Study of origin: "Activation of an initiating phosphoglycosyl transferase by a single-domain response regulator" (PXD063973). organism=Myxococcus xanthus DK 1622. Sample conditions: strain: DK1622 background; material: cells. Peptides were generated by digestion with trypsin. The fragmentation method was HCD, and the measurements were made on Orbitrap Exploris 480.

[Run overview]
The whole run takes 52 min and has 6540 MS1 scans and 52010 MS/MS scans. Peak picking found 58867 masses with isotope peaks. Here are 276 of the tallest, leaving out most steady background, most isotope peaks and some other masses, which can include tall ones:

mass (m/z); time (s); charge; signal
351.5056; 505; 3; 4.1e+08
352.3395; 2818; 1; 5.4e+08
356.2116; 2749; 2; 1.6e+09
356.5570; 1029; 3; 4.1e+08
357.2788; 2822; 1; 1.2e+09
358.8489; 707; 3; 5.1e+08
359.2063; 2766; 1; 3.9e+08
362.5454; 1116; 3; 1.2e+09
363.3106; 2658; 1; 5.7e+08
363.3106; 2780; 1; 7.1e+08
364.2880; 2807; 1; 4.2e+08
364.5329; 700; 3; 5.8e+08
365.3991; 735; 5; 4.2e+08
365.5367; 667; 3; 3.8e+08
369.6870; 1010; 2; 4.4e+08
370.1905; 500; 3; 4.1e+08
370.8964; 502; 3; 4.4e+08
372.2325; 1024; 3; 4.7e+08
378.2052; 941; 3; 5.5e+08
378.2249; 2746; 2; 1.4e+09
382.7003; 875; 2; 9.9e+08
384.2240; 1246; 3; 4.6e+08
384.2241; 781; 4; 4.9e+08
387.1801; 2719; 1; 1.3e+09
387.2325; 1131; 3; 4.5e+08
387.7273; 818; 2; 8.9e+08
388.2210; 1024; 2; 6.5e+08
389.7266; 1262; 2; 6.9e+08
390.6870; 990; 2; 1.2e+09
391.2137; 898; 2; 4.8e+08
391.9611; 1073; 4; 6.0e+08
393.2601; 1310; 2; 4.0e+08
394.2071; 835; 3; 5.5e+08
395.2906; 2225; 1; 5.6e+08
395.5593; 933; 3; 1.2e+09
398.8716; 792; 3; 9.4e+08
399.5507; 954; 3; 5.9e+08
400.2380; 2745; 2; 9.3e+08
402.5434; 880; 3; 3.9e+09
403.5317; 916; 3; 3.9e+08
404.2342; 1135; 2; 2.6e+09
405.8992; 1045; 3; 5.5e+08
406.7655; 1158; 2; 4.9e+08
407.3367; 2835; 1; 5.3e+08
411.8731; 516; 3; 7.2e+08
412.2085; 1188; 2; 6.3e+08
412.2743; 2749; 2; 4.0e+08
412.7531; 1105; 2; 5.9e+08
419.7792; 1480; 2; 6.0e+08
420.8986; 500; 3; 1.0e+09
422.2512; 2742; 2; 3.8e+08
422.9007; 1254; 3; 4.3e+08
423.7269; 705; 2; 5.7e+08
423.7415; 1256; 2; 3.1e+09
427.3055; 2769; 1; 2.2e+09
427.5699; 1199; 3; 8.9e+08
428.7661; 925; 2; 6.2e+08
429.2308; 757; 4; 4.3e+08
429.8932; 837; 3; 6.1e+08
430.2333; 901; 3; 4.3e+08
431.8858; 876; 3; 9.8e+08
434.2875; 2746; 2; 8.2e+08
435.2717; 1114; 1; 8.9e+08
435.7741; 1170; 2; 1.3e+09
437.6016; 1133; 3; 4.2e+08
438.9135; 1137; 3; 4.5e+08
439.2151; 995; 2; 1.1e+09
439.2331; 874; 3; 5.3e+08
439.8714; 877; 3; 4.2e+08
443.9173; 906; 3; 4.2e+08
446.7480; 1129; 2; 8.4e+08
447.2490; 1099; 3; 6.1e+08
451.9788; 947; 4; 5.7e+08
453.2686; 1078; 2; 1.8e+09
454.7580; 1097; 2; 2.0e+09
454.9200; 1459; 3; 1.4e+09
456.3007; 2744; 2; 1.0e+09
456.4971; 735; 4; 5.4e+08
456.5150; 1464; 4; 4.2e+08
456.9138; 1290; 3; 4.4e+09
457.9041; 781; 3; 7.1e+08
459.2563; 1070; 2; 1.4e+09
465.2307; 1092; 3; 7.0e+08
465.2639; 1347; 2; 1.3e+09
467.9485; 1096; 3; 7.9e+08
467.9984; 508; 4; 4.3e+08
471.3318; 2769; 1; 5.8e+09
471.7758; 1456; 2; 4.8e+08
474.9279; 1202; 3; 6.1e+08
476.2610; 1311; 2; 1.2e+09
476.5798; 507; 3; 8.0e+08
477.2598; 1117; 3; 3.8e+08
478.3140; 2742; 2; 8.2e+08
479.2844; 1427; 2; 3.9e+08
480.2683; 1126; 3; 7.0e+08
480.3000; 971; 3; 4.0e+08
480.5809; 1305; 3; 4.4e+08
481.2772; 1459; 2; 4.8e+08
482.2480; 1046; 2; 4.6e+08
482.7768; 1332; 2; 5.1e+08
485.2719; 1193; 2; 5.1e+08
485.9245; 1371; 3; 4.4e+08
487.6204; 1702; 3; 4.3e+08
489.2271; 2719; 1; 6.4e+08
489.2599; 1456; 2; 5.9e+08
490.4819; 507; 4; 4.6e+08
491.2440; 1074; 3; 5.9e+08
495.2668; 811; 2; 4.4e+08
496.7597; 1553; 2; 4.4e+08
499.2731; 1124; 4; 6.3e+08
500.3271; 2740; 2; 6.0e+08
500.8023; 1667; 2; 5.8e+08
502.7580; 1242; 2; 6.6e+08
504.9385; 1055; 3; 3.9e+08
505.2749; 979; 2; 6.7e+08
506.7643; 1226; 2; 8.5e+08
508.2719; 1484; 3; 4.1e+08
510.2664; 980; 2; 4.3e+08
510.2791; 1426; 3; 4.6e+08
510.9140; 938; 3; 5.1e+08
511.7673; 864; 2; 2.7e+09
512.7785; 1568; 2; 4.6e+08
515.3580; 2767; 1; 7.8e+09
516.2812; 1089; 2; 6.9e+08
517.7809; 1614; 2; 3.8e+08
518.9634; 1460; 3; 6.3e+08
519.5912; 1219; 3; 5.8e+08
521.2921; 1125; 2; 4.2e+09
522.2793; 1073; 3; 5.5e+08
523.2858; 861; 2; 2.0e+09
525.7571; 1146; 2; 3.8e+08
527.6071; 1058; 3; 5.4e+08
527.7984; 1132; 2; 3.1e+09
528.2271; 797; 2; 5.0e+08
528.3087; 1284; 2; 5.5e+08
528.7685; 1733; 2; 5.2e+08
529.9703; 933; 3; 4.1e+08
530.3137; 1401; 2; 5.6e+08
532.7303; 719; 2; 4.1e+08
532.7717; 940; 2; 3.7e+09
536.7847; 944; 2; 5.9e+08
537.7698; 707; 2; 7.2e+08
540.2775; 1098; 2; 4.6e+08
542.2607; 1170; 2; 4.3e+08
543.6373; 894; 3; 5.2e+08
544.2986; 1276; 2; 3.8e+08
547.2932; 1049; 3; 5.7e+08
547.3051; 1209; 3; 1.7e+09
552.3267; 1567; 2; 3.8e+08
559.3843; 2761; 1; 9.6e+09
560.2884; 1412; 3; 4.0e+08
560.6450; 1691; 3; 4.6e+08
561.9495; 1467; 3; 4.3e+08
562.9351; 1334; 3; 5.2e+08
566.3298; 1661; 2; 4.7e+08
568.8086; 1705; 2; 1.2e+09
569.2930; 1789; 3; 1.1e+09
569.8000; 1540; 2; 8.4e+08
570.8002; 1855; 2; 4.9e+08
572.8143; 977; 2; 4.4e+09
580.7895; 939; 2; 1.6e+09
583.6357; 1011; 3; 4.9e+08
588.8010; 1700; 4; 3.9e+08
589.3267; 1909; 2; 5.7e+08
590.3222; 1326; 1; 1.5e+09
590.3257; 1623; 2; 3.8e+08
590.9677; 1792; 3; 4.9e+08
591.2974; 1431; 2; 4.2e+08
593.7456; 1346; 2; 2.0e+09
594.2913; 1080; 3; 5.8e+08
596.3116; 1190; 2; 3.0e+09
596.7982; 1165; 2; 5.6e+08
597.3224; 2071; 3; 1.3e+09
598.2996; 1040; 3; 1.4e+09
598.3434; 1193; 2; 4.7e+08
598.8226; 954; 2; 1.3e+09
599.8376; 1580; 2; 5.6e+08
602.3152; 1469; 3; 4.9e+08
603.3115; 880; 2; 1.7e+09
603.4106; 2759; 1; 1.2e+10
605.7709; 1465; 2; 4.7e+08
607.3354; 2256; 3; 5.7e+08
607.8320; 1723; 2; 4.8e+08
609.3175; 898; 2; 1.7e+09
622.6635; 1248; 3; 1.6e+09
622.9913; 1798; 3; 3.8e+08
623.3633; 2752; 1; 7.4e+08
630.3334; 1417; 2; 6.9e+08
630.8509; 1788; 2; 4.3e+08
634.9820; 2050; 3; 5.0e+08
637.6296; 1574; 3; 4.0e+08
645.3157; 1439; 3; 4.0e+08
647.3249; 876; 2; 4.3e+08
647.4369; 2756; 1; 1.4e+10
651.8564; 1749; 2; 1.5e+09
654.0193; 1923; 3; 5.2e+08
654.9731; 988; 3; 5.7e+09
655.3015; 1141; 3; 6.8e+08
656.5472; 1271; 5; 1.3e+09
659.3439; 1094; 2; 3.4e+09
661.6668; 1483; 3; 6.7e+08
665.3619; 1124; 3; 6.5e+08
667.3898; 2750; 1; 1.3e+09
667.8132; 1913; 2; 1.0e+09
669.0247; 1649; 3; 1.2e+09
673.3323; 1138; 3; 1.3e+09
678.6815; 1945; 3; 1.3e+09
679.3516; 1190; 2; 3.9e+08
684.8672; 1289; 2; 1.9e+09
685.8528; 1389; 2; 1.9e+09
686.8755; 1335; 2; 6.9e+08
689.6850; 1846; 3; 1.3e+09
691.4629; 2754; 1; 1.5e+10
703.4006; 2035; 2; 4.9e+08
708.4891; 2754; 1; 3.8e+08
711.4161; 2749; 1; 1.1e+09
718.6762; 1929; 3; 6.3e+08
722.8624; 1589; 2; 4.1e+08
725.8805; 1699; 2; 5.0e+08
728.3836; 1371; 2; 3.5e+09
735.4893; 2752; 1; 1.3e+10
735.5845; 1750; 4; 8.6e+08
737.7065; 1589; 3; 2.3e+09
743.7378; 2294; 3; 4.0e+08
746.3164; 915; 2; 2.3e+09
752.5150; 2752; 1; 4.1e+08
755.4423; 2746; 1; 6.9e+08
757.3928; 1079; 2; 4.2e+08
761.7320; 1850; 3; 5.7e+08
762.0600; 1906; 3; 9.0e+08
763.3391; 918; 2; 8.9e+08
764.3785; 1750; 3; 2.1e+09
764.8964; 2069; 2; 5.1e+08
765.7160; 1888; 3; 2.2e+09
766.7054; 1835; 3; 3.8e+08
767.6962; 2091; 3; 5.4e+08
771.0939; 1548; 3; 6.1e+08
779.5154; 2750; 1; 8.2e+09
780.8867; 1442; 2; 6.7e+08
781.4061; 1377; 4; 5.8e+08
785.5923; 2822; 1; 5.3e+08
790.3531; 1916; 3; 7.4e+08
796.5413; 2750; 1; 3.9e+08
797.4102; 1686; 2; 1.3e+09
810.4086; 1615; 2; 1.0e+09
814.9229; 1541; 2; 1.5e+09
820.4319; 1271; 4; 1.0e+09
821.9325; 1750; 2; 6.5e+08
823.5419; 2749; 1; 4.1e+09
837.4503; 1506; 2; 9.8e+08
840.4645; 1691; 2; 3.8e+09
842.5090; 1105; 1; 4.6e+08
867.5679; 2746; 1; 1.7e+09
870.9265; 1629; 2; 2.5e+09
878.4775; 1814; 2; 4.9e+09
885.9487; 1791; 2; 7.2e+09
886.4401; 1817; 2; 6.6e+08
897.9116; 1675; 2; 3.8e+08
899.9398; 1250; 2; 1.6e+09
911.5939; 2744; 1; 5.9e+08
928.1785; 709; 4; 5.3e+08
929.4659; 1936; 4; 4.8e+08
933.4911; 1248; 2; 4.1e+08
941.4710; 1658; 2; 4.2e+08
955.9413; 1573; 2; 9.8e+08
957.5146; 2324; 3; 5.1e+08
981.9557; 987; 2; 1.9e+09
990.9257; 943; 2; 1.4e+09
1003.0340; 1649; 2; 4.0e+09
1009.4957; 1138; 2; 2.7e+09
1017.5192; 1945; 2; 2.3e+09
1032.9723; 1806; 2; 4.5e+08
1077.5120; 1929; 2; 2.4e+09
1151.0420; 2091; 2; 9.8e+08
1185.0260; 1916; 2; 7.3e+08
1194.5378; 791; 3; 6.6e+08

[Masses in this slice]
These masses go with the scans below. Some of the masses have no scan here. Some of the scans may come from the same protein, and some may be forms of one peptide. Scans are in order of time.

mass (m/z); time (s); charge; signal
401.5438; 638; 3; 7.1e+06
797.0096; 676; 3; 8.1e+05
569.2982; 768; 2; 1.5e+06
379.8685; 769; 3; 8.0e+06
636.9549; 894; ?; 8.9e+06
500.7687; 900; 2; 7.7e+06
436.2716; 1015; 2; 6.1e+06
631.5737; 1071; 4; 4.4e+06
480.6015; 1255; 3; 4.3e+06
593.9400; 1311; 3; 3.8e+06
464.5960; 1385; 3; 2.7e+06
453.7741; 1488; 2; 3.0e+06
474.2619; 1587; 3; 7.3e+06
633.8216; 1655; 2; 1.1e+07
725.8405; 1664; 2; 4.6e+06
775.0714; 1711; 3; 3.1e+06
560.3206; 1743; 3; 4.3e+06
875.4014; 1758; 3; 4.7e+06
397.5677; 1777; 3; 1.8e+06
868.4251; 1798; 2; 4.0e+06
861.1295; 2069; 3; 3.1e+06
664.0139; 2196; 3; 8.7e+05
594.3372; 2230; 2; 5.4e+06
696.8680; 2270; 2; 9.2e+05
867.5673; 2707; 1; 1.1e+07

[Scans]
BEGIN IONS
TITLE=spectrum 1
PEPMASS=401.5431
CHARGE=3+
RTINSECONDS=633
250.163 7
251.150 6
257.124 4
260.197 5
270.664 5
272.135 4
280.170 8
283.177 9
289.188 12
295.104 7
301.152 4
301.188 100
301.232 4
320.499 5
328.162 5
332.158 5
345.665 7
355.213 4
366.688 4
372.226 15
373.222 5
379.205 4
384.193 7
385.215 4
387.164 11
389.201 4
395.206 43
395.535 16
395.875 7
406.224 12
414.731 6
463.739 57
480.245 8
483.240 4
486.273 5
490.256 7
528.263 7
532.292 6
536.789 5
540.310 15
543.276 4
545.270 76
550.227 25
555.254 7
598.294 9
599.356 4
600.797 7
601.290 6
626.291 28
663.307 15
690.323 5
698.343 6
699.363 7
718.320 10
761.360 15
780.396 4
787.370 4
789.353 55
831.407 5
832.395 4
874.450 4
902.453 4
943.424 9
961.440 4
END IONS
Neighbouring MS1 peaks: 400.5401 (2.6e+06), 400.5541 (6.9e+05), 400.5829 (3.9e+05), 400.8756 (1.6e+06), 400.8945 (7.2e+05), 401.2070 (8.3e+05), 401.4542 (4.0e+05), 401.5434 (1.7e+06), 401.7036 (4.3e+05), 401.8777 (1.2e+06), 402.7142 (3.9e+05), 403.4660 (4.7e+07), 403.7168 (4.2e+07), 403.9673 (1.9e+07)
Fragment matches:
y6^2	270.66
DR internal	272.14
y3-H2O	283.18
y3	301.19
b5^2	332.16
y4	372.23
DRD internal	387.16
parent-H2O^3	395.54
parent-NH3^3	395.88
y8^2	406.22
y9^2	463.74
y6	540.31
y10^2	545.27
YDRD internal	550.23
b5	663.31
b7	831.41
b8	902.45
Shortlist: {"LYDRDPAAPGK": "99%"}
Protein: Polyketide synthase type I (MXAN_4530, Q1D3S5)

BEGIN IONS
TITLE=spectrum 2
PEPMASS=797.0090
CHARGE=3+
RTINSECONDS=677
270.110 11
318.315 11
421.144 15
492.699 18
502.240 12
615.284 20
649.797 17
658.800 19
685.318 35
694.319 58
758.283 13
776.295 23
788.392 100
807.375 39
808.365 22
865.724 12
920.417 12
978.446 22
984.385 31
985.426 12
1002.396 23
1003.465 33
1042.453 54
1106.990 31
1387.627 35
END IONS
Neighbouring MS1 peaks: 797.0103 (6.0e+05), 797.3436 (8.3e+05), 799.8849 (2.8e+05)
Fragment matches:
b10^2	502.24
b12^2	615.28
b13-H2O^2	649.80
b13^2	658.80
b14-H2O^2	685.32
b14^2	694.32
y7-H2O	758.28
y7	776.30
b16^2	807.38
b18^2	920.42
y9-H2O	984.39
y9	1002.40
b10	1003.47
b20^2	1042.45
b21^2	1106.99
b14	1387.63
Shortlist: {"KKPSDSDSASPESAPEPEDEEGT": "90%"}
Protein: Uncharacterized protein (MXAN_1418, Q1DCE8)

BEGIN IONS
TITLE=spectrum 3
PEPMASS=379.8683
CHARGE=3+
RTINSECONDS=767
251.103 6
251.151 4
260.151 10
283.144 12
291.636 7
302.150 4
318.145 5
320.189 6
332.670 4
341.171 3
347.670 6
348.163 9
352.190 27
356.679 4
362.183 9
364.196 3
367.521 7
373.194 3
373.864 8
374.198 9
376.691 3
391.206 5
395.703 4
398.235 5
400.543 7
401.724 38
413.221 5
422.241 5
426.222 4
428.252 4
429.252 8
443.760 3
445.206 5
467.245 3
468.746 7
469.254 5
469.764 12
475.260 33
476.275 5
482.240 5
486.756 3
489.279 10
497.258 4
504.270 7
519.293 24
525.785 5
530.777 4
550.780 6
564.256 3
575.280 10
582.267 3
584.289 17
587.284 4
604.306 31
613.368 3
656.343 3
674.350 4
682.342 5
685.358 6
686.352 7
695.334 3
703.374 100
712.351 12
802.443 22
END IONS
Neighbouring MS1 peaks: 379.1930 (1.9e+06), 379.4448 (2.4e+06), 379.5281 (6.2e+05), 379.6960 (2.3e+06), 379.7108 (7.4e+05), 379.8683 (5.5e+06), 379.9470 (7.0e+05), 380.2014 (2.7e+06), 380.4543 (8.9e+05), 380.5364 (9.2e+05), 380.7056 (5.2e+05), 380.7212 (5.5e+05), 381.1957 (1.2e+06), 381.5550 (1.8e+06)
Fragment matches:
b3-H2O	318.15
y6^2	352.19
parent-H2O^3	373.86
parent-H2O^3 13C	374.20
y7^2	401.72
y8^2	475.26
y4	489.28
y9^2	525.79
y5-NH3	587.28
y5	604.31
y6-H2O	685.36
y6-NH3	686.35
y6	703.37
y7	802.44
Shortlist: {"STFVVDREGK": "99%"}
Protein: Thiol peroxidase (tpx, Q1CYA4)
Probably mixed in: YFIQSAHNR (3+, m/z 379.19): y3 426.22, y4 497.26, y5 584.29, y6 712.35

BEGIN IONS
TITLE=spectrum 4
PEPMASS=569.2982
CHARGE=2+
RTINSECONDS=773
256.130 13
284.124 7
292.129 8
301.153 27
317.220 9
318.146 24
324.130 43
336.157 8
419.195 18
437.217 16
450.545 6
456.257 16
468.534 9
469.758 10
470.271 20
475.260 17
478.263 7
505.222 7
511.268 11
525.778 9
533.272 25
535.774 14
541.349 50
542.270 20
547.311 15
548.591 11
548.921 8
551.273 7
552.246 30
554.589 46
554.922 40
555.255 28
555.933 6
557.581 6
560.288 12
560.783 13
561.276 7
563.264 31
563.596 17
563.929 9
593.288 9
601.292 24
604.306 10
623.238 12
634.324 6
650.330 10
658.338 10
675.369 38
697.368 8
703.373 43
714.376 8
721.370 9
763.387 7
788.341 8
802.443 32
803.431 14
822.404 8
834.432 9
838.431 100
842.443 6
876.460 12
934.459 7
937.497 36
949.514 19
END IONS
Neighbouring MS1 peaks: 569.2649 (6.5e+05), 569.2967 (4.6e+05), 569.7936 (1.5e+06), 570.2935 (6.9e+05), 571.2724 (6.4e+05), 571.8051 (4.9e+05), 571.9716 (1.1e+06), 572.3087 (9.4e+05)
The same neutral mass as scan 3, at another charge and at about the same time. Recurring here: that scan's y5, y6, y7, y8^2 and y9^2.
Fragment matches:
b3-H2O	318.15
b3	336.16
y8^2	475.26
y9^2	525.78
parent-H2O^2	560.29
parent-NH3^2	560.78
y5	604.31
y6	703.37
y7	802.44
b8	934.46
y8	949.51
Shortlist: {"STFVVDREGK": "99%"}
Protein: Thiol peroxidase (tpx, Q1CYA4)

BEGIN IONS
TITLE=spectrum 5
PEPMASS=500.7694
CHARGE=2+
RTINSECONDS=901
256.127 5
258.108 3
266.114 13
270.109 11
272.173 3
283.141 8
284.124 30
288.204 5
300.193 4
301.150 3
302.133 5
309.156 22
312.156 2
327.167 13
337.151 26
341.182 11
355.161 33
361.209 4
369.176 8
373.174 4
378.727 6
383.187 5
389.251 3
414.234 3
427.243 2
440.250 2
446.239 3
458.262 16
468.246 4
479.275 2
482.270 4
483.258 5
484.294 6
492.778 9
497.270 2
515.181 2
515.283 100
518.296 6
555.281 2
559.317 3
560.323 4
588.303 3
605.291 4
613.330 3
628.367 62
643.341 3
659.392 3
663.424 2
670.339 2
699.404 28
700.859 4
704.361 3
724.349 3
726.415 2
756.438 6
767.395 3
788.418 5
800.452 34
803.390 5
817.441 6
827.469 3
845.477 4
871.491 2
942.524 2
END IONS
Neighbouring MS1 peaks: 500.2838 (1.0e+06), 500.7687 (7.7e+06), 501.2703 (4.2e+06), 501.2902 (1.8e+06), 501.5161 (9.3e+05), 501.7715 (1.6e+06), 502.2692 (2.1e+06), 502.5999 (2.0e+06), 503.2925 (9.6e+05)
Fragment matches:
GPD internal	270.11
b3-H2O	284.12
b3	302.13
PDV internal	312.16
b4-H2O	355.16
y3	361.21
GPDV internal	369.18
b4	373.17
y9-H2O^2	427.24
y4-H2O	440.25
y4	458.26
b5-H2O	468.25
y5-H2O	497.27
y5	515.28
y6	628.37
y7	699.40
y8	800.45
y9	871.49
Shortlist: {"EATALGPDVK": "99%"}
Protein: Thiol peroxidase (tpx, Q1CYA4)

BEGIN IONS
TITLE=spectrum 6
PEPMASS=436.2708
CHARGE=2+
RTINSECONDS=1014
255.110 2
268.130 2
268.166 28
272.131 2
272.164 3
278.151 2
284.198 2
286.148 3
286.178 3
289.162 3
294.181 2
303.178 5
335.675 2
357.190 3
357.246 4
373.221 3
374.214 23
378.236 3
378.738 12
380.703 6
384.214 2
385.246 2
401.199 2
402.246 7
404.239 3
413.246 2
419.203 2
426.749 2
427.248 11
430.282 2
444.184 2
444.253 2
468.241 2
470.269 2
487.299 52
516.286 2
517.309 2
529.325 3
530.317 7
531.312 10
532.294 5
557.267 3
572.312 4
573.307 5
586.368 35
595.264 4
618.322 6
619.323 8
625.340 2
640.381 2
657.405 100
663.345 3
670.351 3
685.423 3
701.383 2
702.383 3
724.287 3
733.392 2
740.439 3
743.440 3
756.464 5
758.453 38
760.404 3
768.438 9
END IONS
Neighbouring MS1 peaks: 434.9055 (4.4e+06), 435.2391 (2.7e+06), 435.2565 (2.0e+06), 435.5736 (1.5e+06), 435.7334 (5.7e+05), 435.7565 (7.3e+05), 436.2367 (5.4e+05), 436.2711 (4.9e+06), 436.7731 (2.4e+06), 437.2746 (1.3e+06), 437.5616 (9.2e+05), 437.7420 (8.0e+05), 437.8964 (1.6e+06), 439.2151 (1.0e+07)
Fragment matches:
b3-H2O	268.17
AVL internal	284.20
y2-NH3	286.15
b3	286.18
y2	303.18
y3-NH3	357.19
y3	374.21
b4	385.25
y4-NH3	470.27
y4	487.30
y5	586.37
y6-NH3	640.38
y6	657.41
y7-H2O	740.44
y7	758.45
Shortlist: {"LTAVLAQR": "99%"}
Protein: Polyketide synthase type I (MXAN_4530, Q1D3S5)

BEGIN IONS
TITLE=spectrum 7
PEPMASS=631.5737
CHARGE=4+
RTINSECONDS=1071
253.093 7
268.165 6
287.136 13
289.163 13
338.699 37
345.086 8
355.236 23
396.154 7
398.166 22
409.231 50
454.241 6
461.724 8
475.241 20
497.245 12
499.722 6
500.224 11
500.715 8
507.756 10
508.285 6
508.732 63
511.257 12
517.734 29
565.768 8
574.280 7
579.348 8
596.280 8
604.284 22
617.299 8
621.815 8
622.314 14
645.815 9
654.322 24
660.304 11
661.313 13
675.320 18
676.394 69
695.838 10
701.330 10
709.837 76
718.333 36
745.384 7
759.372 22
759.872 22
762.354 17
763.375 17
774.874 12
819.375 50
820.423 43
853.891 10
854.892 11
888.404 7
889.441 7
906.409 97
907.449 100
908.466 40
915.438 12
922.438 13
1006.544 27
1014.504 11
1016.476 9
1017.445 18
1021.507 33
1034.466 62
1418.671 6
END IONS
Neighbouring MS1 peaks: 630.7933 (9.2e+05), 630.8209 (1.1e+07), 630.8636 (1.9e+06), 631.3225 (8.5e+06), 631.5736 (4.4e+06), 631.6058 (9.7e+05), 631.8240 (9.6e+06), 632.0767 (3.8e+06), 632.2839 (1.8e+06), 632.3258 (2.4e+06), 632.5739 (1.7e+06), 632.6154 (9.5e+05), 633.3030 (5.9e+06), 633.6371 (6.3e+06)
Fragment matches:
PAV internal	268.17
AQS internal	287.14
y6^2	338.70
PDGQ internal	398.17
y3	409.23
y9^2	454.24
b10^2	461.72
b11^2	511.26
b13^2	617.30
b14^2	645.82
y6	676.39
b15-NH3^2	701.33
b15^2	709.84
b16^2	759.37
b16^2 13C	759.87
b20-H2O^2	915.44
b10	922.44
y10	1006.54
b11	1021.51
b15	1418.67
Shortlist: {"VGAQSGVAHDVPDGQVVSGSPAVPHR": "90%"}
Protein: UDP-3-O-acylglucosamine N-acyltransferase (lpxD, Q1D385)
Probably mixed in: LLQSGSAEWNR (2+, m/z 630.82): y2 289.16, b3 355.24, y3 475.24, y4 604.28, y5 675.32, y6 762.35, y7 819.38, y8 906.41, y9 1034.47

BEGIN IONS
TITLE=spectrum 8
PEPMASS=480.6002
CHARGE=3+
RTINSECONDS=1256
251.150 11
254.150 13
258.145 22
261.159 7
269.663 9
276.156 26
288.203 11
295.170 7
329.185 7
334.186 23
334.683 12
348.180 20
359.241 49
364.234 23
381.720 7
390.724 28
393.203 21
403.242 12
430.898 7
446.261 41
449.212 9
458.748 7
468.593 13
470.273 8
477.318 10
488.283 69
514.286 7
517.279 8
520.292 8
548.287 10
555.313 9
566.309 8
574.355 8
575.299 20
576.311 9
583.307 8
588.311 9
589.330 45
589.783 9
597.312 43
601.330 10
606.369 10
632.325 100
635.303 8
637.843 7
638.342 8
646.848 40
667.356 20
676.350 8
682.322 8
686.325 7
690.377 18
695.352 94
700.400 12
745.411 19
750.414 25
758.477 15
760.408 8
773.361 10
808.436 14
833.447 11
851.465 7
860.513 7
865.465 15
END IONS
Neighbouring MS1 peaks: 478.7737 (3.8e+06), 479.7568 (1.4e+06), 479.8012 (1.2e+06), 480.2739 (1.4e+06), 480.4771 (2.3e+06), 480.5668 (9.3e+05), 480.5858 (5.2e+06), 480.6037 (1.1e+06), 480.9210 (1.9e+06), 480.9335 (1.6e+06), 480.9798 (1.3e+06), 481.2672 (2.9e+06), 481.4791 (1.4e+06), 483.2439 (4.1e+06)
Fragment matches:
LSG internal	258.15
y2	288.20
y5^2	295.17
y3	359.24
b3	364.23
y4-H2O	470.27
b4	477.32
y4	488.28
y5	589.33
y6	690.38
b7	750.41
b8-H2O	833.45
b8	851.47
Shortlist: {"LLHLSGETTEALR": "99%"}
Protein: Polyketide synthase type I (MXAN_4530, Q1D3S5)
Probably mixed in: FVRYELGEGIEK (3+, m/z 480.59): y2 276.16, y4 446.26, b4 566.31, y6 632.33, b5 695.35, y7 745.41, b6 808.44

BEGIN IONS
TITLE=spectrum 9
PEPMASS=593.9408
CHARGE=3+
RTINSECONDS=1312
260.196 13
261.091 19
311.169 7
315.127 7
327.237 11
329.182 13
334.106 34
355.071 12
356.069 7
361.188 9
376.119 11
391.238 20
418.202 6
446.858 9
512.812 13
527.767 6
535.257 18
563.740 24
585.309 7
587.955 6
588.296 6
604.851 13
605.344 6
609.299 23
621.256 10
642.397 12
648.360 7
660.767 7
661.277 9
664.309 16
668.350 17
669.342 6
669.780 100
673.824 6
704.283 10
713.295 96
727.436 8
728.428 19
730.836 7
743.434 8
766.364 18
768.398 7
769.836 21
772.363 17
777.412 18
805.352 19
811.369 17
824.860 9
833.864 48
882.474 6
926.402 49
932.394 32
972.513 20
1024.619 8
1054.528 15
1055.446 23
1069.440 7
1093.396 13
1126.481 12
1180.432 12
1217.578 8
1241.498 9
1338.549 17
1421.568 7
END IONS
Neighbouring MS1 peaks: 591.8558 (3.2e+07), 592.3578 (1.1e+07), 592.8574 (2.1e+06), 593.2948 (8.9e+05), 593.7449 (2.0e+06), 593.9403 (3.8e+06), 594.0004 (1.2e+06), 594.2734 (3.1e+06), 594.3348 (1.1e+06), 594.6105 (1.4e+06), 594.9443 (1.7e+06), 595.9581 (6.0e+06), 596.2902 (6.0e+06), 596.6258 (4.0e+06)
Fragment matches:
GALS internal	329.18
y3	361.19
y9^2	563.74
y5	609.30
y10^2	621.26
y11-H2O^2	660.77
y11-NH3^2	661.28
y11^2	669.78
y12-H2O^2	704.28
y12^2	713.30
y13^2	769.84
y6	772.36
y14^2	805.35
y15-H2O^2	824.86
y15^2	833.86
y7	932.39
y8	1069.44
y9	1126.48
y10	1241.50
y11	1338.55
Shortlist: {"LGALSPDGHC(+57.02)YTFDAR": "99%"}
Protein: Polyketide synthase type I (MXAN_4530, Q1D3S5)
Probably mixed in: MEDFESSWR (2+, m/z 593.74): b2 261.09, b3 376.12, y5 664.31, y6 811.37, y7 926.40, y8 1055.45

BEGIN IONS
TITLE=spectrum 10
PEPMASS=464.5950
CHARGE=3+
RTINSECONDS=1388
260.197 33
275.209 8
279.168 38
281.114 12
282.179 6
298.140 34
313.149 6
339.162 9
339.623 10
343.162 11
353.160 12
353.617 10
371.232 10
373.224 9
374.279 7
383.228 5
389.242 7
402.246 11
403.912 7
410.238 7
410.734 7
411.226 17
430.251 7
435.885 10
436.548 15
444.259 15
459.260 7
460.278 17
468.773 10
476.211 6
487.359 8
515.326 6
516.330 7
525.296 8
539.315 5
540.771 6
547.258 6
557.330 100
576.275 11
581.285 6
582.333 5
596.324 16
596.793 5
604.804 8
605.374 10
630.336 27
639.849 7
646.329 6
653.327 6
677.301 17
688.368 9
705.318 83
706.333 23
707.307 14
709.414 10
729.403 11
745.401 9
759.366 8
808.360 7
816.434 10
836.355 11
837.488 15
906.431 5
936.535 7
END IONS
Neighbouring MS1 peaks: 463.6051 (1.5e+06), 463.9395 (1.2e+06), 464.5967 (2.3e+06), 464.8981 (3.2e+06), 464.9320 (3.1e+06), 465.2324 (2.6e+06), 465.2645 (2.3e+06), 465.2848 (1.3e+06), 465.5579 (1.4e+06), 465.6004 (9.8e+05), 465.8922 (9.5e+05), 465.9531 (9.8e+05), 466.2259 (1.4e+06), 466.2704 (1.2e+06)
Fragment matches:
b3	343.16
y8^2	468.77
y4	525.30
y10^2	582.33
y5	596.32
y11^2	639.85
y6	709.41
y8	936.54
Shortlist: {"LDNLVQIAHNVR": "90%"}
Protein: UDP-3-O-acylglucosamine N-acyltransferase (lpxD, Q1D385)
Probably mixed in: LSVWAPTR (2+, m/z 465.27): y4 444.26, y5 630.34, y6 729.40, y7 816.43

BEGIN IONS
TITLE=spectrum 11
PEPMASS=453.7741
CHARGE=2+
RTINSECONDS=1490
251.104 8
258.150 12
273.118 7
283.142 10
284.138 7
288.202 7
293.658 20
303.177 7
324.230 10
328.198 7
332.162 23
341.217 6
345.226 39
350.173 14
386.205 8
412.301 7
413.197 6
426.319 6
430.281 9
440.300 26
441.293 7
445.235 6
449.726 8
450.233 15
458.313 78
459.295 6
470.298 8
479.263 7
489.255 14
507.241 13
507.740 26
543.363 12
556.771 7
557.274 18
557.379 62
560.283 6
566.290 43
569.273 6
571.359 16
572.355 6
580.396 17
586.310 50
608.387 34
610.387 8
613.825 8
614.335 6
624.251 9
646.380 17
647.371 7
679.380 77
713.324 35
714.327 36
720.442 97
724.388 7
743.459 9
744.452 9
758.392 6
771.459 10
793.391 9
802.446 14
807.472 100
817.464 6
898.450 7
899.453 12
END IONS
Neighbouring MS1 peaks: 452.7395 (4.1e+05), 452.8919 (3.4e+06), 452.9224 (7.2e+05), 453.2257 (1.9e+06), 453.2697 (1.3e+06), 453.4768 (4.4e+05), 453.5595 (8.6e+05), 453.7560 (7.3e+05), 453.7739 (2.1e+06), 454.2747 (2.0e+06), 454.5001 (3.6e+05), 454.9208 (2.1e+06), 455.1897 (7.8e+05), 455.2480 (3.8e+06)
Fragment matches:
y2	288.20
y3-NH3	328.20
b3-H2O	332.16
y3	345.23
b3	350.17
y4-H2O	440.30
y4	458.31
y5	557.38
y6	720.44
y7	807.47
Shortlist: {"VSYVLGLR": "99%"}
Protein: Polyketide synthase type I (MXAN_4530, Q1D3S5)

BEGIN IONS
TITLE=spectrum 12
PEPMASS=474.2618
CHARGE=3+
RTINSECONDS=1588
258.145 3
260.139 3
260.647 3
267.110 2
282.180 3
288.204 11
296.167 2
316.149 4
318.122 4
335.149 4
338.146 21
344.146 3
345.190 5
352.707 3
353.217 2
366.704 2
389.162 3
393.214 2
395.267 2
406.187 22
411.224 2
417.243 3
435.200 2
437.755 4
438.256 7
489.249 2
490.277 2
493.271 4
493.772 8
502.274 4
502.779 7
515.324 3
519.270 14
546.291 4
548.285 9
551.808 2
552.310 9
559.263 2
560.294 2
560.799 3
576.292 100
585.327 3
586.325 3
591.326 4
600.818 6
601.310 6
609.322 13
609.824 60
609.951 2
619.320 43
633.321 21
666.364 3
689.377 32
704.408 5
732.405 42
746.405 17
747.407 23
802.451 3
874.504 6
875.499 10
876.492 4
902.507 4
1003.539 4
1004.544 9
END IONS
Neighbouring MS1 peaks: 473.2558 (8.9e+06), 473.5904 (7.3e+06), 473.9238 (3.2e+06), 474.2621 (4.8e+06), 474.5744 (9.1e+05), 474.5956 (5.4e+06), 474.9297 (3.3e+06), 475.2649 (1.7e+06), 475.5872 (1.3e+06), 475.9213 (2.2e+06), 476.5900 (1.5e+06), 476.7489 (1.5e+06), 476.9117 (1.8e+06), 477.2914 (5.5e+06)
Fragment matches:
y4^2	260.14
HE internal	267.11
PIA internal	282.18
y2-NH3	318.12
y2	335.15
b3	338.15
y6^2	345.19
b7^2	366.70
y3-NH3	389.16
PIAI internal	395.27
y3	406.19
EPIA internal	411.22
b4	435.20
y4	519.27
b5	548.29
y5-NH3	559.26
y5	576.29
a6	591.33
b6-H2O	601.31
b6	619.32
y12-H2O^2	666.36
y6	689.38
a7	704.41
b7	732.41
y7	802.45
b9	902.51
Shortlist: {"AHEPIAIIGLAC(+57.02)R": "99%"}
Protein: Polyketide synthase type I (MXAN_4530, Q1D3S5)
Probably mixed in: SLDVEKLSEELR (3+, m/z 473.26): y2 288.20, b3 316.15, y3 417.24, y4 546.29, y5 633.32, y6 746.41, y7 874.50, y8 1003.54

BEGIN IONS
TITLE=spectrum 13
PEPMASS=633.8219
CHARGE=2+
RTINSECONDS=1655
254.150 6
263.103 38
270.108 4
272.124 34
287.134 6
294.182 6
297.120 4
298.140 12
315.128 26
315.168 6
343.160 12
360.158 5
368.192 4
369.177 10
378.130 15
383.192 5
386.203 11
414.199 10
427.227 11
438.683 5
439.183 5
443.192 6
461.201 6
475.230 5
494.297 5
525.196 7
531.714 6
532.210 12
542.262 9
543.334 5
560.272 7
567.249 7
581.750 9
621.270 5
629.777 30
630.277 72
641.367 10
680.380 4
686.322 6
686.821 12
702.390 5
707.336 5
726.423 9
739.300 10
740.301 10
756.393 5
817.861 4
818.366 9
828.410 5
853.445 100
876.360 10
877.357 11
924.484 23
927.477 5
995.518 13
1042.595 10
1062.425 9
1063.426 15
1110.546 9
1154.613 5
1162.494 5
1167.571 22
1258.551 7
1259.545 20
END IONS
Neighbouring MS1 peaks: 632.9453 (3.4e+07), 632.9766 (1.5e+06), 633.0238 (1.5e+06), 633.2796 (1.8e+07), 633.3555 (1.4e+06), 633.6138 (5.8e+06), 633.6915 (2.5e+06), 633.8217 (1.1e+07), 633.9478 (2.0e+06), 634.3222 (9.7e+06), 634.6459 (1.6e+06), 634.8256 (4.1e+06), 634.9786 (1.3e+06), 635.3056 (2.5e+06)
Fragment matches:
b3	272.12
y2	294.18
GDAA internal	315.13
a4	315.17
b4	343.16
PDF internal	360.16
a5	386.20
b5	414.20
y7^2	427.23
PDFT internal	461.20
y4	494.30
PDFTV internal	560.27
y5	641.37
PDFTVF internal	707.34
y6	756.39
y7	853.45
y8	924.48
y9	995.52
y10	1110.55
y11	1167.57
Shortlist: {"VGDAAPDFTVFK": "99%"}
Protein: Thiol peroxidase (tpx, Q1CYA4)
Probably mixed in: FDFDIPVGEHGDNYDR (3+, m/z 632.61): b2 263.10, b4 525.20, y4 567.25, y6 739.30, y7 876.36, y9 1062.43, y11 1258.55

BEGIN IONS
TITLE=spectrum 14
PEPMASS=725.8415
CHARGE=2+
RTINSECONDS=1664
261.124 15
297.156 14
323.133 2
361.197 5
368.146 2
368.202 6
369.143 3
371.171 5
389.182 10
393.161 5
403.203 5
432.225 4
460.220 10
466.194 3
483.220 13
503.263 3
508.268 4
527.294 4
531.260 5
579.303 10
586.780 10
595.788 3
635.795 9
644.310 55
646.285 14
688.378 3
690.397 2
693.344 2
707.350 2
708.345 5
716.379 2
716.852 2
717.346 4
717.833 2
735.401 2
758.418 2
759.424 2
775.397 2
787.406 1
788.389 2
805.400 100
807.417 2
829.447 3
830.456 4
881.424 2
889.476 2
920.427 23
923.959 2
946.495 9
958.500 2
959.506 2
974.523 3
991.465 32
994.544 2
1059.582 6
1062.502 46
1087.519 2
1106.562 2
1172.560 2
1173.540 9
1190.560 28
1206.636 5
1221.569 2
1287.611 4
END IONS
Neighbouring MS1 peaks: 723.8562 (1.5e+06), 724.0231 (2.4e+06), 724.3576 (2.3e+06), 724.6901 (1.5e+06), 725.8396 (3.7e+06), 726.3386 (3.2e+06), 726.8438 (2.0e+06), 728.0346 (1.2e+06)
Fragment matches:
b2	261.12
PQA internal	297.16
y2	361.20
b3-H2O	371.17
b3	389.18
y6^2	403.20
a4	432.23
b4	460.22
PQAAD internal	483.22
a5	503.26
y3	508.27
b5	531.26
y4	579.30
y10-H2O^2	586.78
y10^2	595.79
y11-NH3^2	635.80
y11^2	644.31
b6	646.29
y5	708.35
y6	805.40
y7	920.43
y8	991.47
y9	1062.50
y10-H2O	1172.56
y10-NH3	1173.54
y10	1190.56
y11	1287.61
Shortlist: {"YPQAADPEAFWR": "99%"}
Protein: Polyketide synthase type I (MXAN_4530, Q1D3S5)

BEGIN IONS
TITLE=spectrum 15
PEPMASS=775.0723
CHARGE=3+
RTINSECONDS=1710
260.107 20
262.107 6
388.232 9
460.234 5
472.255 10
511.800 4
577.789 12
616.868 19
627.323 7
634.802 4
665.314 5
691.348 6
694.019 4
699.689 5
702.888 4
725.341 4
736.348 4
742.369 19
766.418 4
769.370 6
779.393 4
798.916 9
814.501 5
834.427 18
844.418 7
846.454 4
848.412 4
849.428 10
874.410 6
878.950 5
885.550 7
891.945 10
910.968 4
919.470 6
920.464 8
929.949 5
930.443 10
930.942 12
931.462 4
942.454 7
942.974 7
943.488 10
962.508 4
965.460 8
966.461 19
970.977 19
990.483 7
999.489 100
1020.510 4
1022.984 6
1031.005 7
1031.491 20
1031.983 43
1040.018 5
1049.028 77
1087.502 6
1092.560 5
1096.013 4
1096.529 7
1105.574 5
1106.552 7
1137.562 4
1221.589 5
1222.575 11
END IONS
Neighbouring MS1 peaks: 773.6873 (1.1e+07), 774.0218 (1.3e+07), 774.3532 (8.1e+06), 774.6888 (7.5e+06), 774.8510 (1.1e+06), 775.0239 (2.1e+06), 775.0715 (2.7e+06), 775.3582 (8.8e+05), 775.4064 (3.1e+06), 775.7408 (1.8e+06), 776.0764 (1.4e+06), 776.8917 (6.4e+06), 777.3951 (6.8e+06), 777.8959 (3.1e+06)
Fragment matches:
y3	388.23
y9^2	577.79
y10^2	627.32
y19^3	699.69
y12^2	742.37
y13^2	798.92
y14^2	834.43
y15^2	891.95
b17^2	910.97
y16^2	942.45
y17^2	970.98
y18-H2O^2	990.48
y18^2	999.49
y19-H2O^2	1040.02
y19^2	1049.03
y20^2	1105.57
y9-NH3	1137.56
Shortlist: {"LLVGGTDAITEVPPDRWDVNR": "99%"}
Protein: Polyketide synthase type I (MXAN_4530, Q1D3S5)

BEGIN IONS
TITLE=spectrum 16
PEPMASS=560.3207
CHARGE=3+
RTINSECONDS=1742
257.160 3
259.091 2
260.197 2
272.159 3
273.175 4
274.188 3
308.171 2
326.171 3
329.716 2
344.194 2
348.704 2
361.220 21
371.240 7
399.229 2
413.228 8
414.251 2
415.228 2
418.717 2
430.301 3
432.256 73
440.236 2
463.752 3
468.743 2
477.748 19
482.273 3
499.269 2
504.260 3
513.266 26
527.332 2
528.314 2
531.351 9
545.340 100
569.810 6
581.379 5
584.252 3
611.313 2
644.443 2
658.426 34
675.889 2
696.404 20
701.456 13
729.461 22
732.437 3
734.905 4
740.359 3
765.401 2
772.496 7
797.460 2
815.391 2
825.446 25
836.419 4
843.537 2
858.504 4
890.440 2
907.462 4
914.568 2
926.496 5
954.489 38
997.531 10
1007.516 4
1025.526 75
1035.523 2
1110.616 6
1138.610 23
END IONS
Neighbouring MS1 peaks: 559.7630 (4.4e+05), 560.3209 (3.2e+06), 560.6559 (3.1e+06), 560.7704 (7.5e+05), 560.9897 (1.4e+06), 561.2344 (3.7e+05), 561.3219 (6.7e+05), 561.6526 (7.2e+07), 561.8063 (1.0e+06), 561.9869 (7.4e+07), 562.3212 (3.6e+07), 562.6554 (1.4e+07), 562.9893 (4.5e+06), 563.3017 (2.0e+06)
Fragment matches:
y2	260.20
b8^2	418.72
y4	430.30
y5	531.35
y6	644.44
y14^2	675.89
y7	701.46
y15^2	732.44
b7	765.40
y8	772.50
b8	836.42
y9	843.54
b9-NH3	890.44
b9	907.46
y10	914.57
b11	1035.52
Shortlist: {"TNIGHLEAAAGITGLIK": "90%"}
Protein: Polyketide synthase type I (MXAN_4530, Q1D3S5)

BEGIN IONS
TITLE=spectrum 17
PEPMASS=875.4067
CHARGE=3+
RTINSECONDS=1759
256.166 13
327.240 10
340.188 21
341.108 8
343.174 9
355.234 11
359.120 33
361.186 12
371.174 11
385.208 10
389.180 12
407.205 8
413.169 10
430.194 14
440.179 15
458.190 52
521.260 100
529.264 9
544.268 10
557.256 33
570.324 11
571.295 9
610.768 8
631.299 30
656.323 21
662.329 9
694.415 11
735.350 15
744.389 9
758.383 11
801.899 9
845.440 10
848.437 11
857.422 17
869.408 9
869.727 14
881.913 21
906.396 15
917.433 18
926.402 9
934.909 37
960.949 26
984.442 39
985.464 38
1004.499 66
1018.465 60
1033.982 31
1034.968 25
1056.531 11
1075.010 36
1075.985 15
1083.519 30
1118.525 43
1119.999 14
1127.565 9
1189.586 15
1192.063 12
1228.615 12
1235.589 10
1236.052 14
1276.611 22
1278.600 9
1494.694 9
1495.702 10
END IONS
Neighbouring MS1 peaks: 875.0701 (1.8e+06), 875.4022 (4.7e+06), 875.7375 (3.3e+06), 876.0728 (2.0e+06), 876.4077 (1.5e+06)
Fragment matches:
a4	361.19
b4-H2O	371.17
b4	389.18
b6-H2O	571.30
y6	735.35
y14^2	758.38
y15^2	801.90
y7	848.44
parent-H2O^3	869.41
parent-NH3^3	869.73
y16^2	881.91
y17^2	917.43
y18^2	960.95
y19^2	1018.47
y9	1056.53
y20^2	1075.01
y21^2	1118.53
y10	1127.57
y22^2	1192.06
y11	1228.62
y23^2	1235.59
Shortlist: {"GPSFSIDSAC(+57.02)SSSLTAAHLAC(+57.02)ESLR": "99%"}
Protein: Polyketide synthase type I (MXAN_4530, Q1D3S5)

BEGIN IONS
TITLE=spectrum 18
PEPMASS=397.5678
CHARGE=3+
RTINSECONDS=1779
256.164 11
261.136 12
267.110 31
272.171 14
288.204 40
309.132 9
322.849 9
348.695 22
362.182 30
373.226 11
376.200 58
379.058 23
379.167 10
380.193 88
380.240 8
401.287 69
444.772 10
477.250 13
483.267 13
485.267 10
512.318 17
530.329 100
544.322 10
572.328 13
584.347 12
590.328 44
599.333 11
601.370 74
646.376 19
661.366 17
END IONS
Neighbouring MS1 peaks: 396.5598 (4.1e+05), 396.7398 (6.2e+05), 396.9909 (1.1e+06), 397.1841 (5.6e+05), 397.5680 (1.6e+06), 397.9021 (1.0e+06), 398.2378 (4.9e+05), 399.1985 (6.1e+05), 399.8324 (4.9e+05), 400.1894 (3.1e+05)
Fragment matches:
b2	267.11
y2	288.20
b3-H2O	362.18
b3	380.19
y3	401.29
b4	477.25
y4-H2O	512.32
y4	530.33
b5-H2O	572.33
y5-NH3	584.35
b5	590.33
y5	601.37
b6	661.37
Shortlist: {"EHLPLAELLR": "99%"}
Protein: Polyketide synthase type I (MXAN_4530, Q1D3S5)

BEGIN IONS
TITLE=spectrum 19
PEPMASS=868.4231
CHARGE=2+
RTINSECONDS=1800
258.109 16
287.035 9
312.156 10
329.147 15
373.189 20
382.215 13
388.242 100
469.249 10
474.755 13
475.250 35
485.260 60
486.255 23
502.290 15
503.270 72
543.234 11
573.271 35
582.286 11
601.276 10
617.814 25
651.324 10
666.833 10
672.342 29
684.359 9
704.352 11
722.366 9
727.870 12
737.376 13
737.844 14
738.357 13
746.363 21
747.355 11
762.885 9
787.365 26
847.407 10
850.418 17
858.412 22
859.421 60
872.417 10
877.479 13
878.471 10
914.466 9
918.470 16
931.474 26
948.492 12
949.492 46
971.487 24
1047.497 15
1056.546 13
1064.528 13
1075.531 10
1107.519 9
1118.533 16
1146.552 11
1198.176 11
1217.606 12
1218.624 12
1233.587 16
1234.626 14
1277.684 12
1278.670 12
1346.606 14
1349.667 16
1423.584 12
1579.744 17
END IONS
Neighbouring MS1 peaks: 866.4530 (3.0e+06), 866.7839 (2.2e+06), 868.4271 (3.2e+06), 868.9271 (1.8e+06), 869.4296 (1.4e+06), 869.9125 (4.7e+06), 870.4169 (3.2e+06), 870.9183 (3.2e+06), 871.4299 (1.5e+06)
Fragment matches: no assignments
Shortlist: no peptide assigned

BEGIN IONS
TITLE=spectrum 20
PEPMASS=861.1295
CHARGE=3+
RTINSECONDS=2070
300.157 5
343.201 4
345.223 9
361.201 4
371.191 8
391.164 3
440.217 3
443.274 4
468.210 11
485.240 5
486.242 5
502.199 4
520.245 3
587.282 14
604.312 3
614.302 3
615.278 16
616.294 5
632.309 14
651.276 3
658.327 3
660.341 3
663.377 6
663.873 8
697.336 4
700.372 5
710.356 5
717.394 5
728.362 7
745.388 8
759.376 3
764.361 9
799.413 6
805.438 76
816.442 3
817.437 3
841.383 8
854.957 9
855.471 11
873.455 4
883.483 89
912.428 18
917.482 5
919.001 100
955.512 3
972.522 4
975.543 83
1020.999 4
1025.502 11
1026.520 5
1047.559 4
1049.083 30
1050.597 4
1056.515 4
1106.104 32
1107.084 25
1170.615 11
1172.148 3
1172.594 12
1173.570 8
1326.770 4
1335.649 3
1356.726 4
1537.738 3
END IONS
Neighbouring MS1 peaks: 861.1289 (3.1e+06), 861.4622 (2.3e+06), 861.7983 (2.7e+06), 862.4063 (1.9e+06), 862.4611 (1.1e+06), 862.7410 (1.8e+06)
Fragment matches:
GLE internal	300.16
a4	343.20
y3	345.22
b4	371.19
ENF internal	391.16
b5-NH3	468.21
b5	485.24
a6	604.31
b6-H2O	614.30
b6-NH3	615.28
b6	632.31
y6	660.34
a7	717.39
b7-NH3	728.36
b7	745.39
b8-NH3	799.41
y16^2	805.44
y17^2	854.96
b9	873.46
y18^2	883.48
y9	917.48
y19^2	919.00
b10	972.52
y20^2	975.54
y21^2	1049.08
y22^2	1106.10
y23^2	1170.62
y14	1356.73
Shortlist: {"AGLENFLAGVPRPGVSVGTVAEDAVR": "90%"}
Protein: Polyketide synthase type I (MXAN_4530, Q1D3S5)

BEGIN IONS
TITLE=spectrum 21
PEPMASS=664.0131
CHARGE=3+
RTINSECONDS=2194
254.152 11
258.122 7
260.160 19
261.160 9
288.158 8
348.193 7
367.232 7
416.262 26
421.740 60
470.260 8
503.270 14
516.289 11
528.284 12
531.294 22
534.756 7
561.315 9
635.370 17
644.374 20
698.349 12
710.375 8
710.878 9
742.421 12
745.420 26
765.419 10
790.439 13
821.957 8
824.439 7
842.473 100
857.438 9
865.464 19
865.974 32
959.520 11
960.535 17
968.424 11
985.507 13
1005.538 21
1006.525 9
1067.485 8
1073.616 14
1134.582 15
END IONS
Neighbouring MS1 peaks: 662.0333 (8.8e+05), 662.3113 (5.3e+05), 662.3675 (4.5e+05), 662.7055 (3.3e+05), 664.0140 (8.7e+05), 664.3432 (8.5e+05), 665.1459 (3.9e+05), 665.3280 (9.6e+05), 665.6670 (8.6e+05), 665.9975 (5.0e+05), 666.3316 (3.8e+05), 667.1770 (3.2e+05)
Fragment matches:
AW internal	258.12
a3	260.16
b3	288.16
y4	416.26
y8^2	421.74
y9^2	503.27
y5	531.29
y6	644.37
PTLAWE internal	698.35
y7	745.42
y8	842.47
b9	985.51
y9	1005.54
y10	1134.58
Shortlist: {"SLSPTLAWEYPTLDGLAR": "90%"}
Protein: Polyketide synthase type I (MXAN_4530, Q1D3S5)

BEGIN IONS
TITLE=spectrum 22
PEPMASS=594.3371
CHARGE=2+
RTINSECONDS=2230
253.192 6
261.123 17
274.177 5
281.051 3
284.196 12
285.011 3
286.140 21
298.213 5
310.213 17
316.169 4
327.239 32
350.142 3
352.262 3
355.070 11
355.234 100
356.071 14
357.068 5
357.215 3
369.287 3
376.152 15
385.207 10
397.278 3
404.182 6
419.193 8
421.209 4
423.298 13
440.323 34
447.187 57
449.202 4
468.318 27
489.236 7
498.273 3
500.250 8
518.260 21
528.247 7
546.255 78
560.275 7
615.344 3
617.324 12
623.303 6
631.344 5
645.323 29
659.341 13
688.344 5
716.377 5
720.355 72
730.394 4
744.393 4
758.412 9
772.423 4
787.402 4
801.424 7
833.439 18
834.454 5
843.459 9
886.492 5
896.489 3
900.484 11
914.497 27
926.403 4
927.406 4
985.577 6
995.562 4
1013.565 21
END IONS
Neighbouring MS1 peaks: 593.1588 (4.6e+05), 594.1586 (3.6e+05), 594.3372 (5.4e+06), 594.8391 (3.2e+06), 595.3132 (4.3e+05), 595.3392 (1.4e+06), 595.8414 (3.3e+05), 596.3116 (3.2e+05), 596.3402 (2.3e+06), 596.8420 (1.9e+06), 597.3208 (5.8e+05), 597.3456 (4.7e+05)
Fragment matches:
y3	274.18
N(+0.98)AV internal	286.14
IAL internal	298.21
a4	327.24
b4	355.23
PYN(+0.98) internal	376.15
N(+0.98)AVV internal	385.21
a5	440.32
PYN(+0.98)A internal	447.19
YN(+0.98)AV internal	449.20
b5	468.32
LPYN(+0.98) internal	489.24
PYN(+0.98)AV internal	546.26
y6	623.30
PYN(+0.98)AVV internal	645.32
y7	720.36
y8	833.44
b8	843.46
b9-H2O	896.49
b9	914.50
a10	985.58
b10-H2O	995.56
b10	1013.57
Shortlist: {"GIALLPYN(+0.98)AVVG": "98%"}
Protein: Small ribosomal subunit protein bS18 (rpsR, Q1D290)

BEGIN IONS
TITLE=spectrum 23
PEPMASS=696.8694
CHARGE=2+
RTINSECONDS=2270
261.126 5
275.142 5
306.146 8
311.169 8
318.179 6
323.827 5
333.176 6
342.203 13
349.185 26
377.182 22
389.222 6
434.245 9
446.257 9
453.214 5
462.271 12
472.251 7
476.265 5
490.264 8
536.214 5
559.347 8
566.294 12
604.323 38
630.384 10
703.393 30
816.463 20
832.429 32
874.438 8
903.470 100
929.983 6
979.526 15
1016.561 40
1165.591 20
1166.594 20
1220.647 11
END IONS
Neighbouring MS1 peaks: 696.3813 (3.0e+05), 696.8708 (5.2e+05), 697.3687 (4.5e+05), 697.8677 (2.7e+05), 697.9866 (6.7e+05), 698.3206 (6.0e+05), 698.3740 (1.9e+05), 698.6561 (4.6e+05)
Fragment matches:
TGF internal	306.15
GFI internal	318.18
a4	349.19
b4	377.18
a5	462.27
b5-H2O	472.25
y4	476.27
b5	490.26
y6	604.32
y7	703.39
y8	832.43
y9	903.47
y10	1016.56
y12	1220.65
Shortlist: {"ATGFIAEVGAMLGR": "99%"}
Protein: Polyketide synthase type I (MXAN_4530, Q1D3S5)

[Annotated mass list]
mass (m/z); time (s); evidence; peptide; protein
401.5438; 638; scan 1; LYDRDPAAPGK; Polyketide synthase type I (Q1D3S5)
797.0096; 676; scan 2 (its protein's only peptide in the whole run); KKPSDSDSASPESAPEPEDEEGT; Uncharacterized protein (Q1DCE8) (rests on one peptide)
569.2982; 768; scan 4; STFVVDREGK; tpx
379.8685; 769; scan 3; STFVVDREGK; tpx
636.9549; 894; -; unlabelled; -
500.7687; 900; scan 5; EATALGPDVK; tpx
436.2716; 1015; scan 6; LTAVLAQR; Polyketide synthase type I (Q1D3S5)
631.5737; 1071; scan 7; VGAQSGVAHDVPDGQVVSGSPAVPHR; lpxD
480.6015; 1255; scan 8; LLHLSGETTEALR; Polyketide synthase type I (Q1D3S5)
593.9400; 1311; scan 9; LGALSPDGHC(+57.02)YTFDAR; Polyketide synthase type I (Q1D3S5)
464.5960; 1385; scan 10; LDNLVQIAHNVR; lpxD
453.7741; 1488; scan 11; VSYVLGLR; Polyketide synthase type I (Q1D3S5)
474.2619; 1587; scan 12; AHEPIAIIGLAC(+57.02)R; Polyketide synthase type I (Q1D3S5)
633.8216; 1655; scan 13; VGDAAPDFTVFK; tpx
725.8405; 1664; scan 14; YPQAADPEAFWR; Polyketide synthase type I (Q1D3S5)
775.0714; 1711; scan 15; LLVGGTDAITEVPPDRWDVNR; Polyketide synthase type I (Q1D3S5)
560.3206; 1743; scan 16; TNIGHLEAAAGITGLIK; Polyketide synthase type I (Q1D3S5)
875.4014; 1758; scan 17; GPSFSIDSAC(+57.02)SSSLTAAHLAC(+57.02)ESLR; Polyketide synthase type I (Q1D3S5)
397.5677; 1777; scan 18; EHLPLAELLR; Polyketide synthase type I (Q1D3S5)
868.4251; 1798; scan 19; unlabelled; -
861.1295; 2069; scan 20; AGLENFLAGVPRPGVSVGTVAEDAVR; Polyketide synthase type I (Q1D3S5)
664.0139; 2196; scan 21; SLSPTLAWEYPTLDGLAR; Polyketide synthase type I (Q1D3S5)
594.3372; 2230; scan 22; GIALLPYN(+0.98)AVVG; rpsR
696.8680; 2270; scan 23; ATGFIAEVGAMLGR; Polyketide synthase type I (Q1D3S5)
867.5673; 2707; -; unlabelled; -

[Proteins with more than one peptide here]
- Scans 1, 6, 8, 9, 11, 12, 14, 15, 16, 17, 18, 20, 21 and 23: 14 peptides of Polyketide synthase type I (MXAN_4530, Q1D3S5). These scans cover residues 81-88, 112-143, 163-219, 319-351, 378-393, 507-523, 597-609, 623-632 and 657-682 of its 2417 residues.
- Scans 3, 4, 5 and 13: 3 peptides of Thiol peroxidase (tpx, Q1CYA4). These scans cover residues 24-35, 74-83 and 135-144 of its 171 residues.
- Scans 7 and 10: 2 peptides of UDP-3-O-acylglucosamine N-acyltransferase (lpxD, Q1D385). These scans cover residues 235-246 and 289-314 of its 349 residues.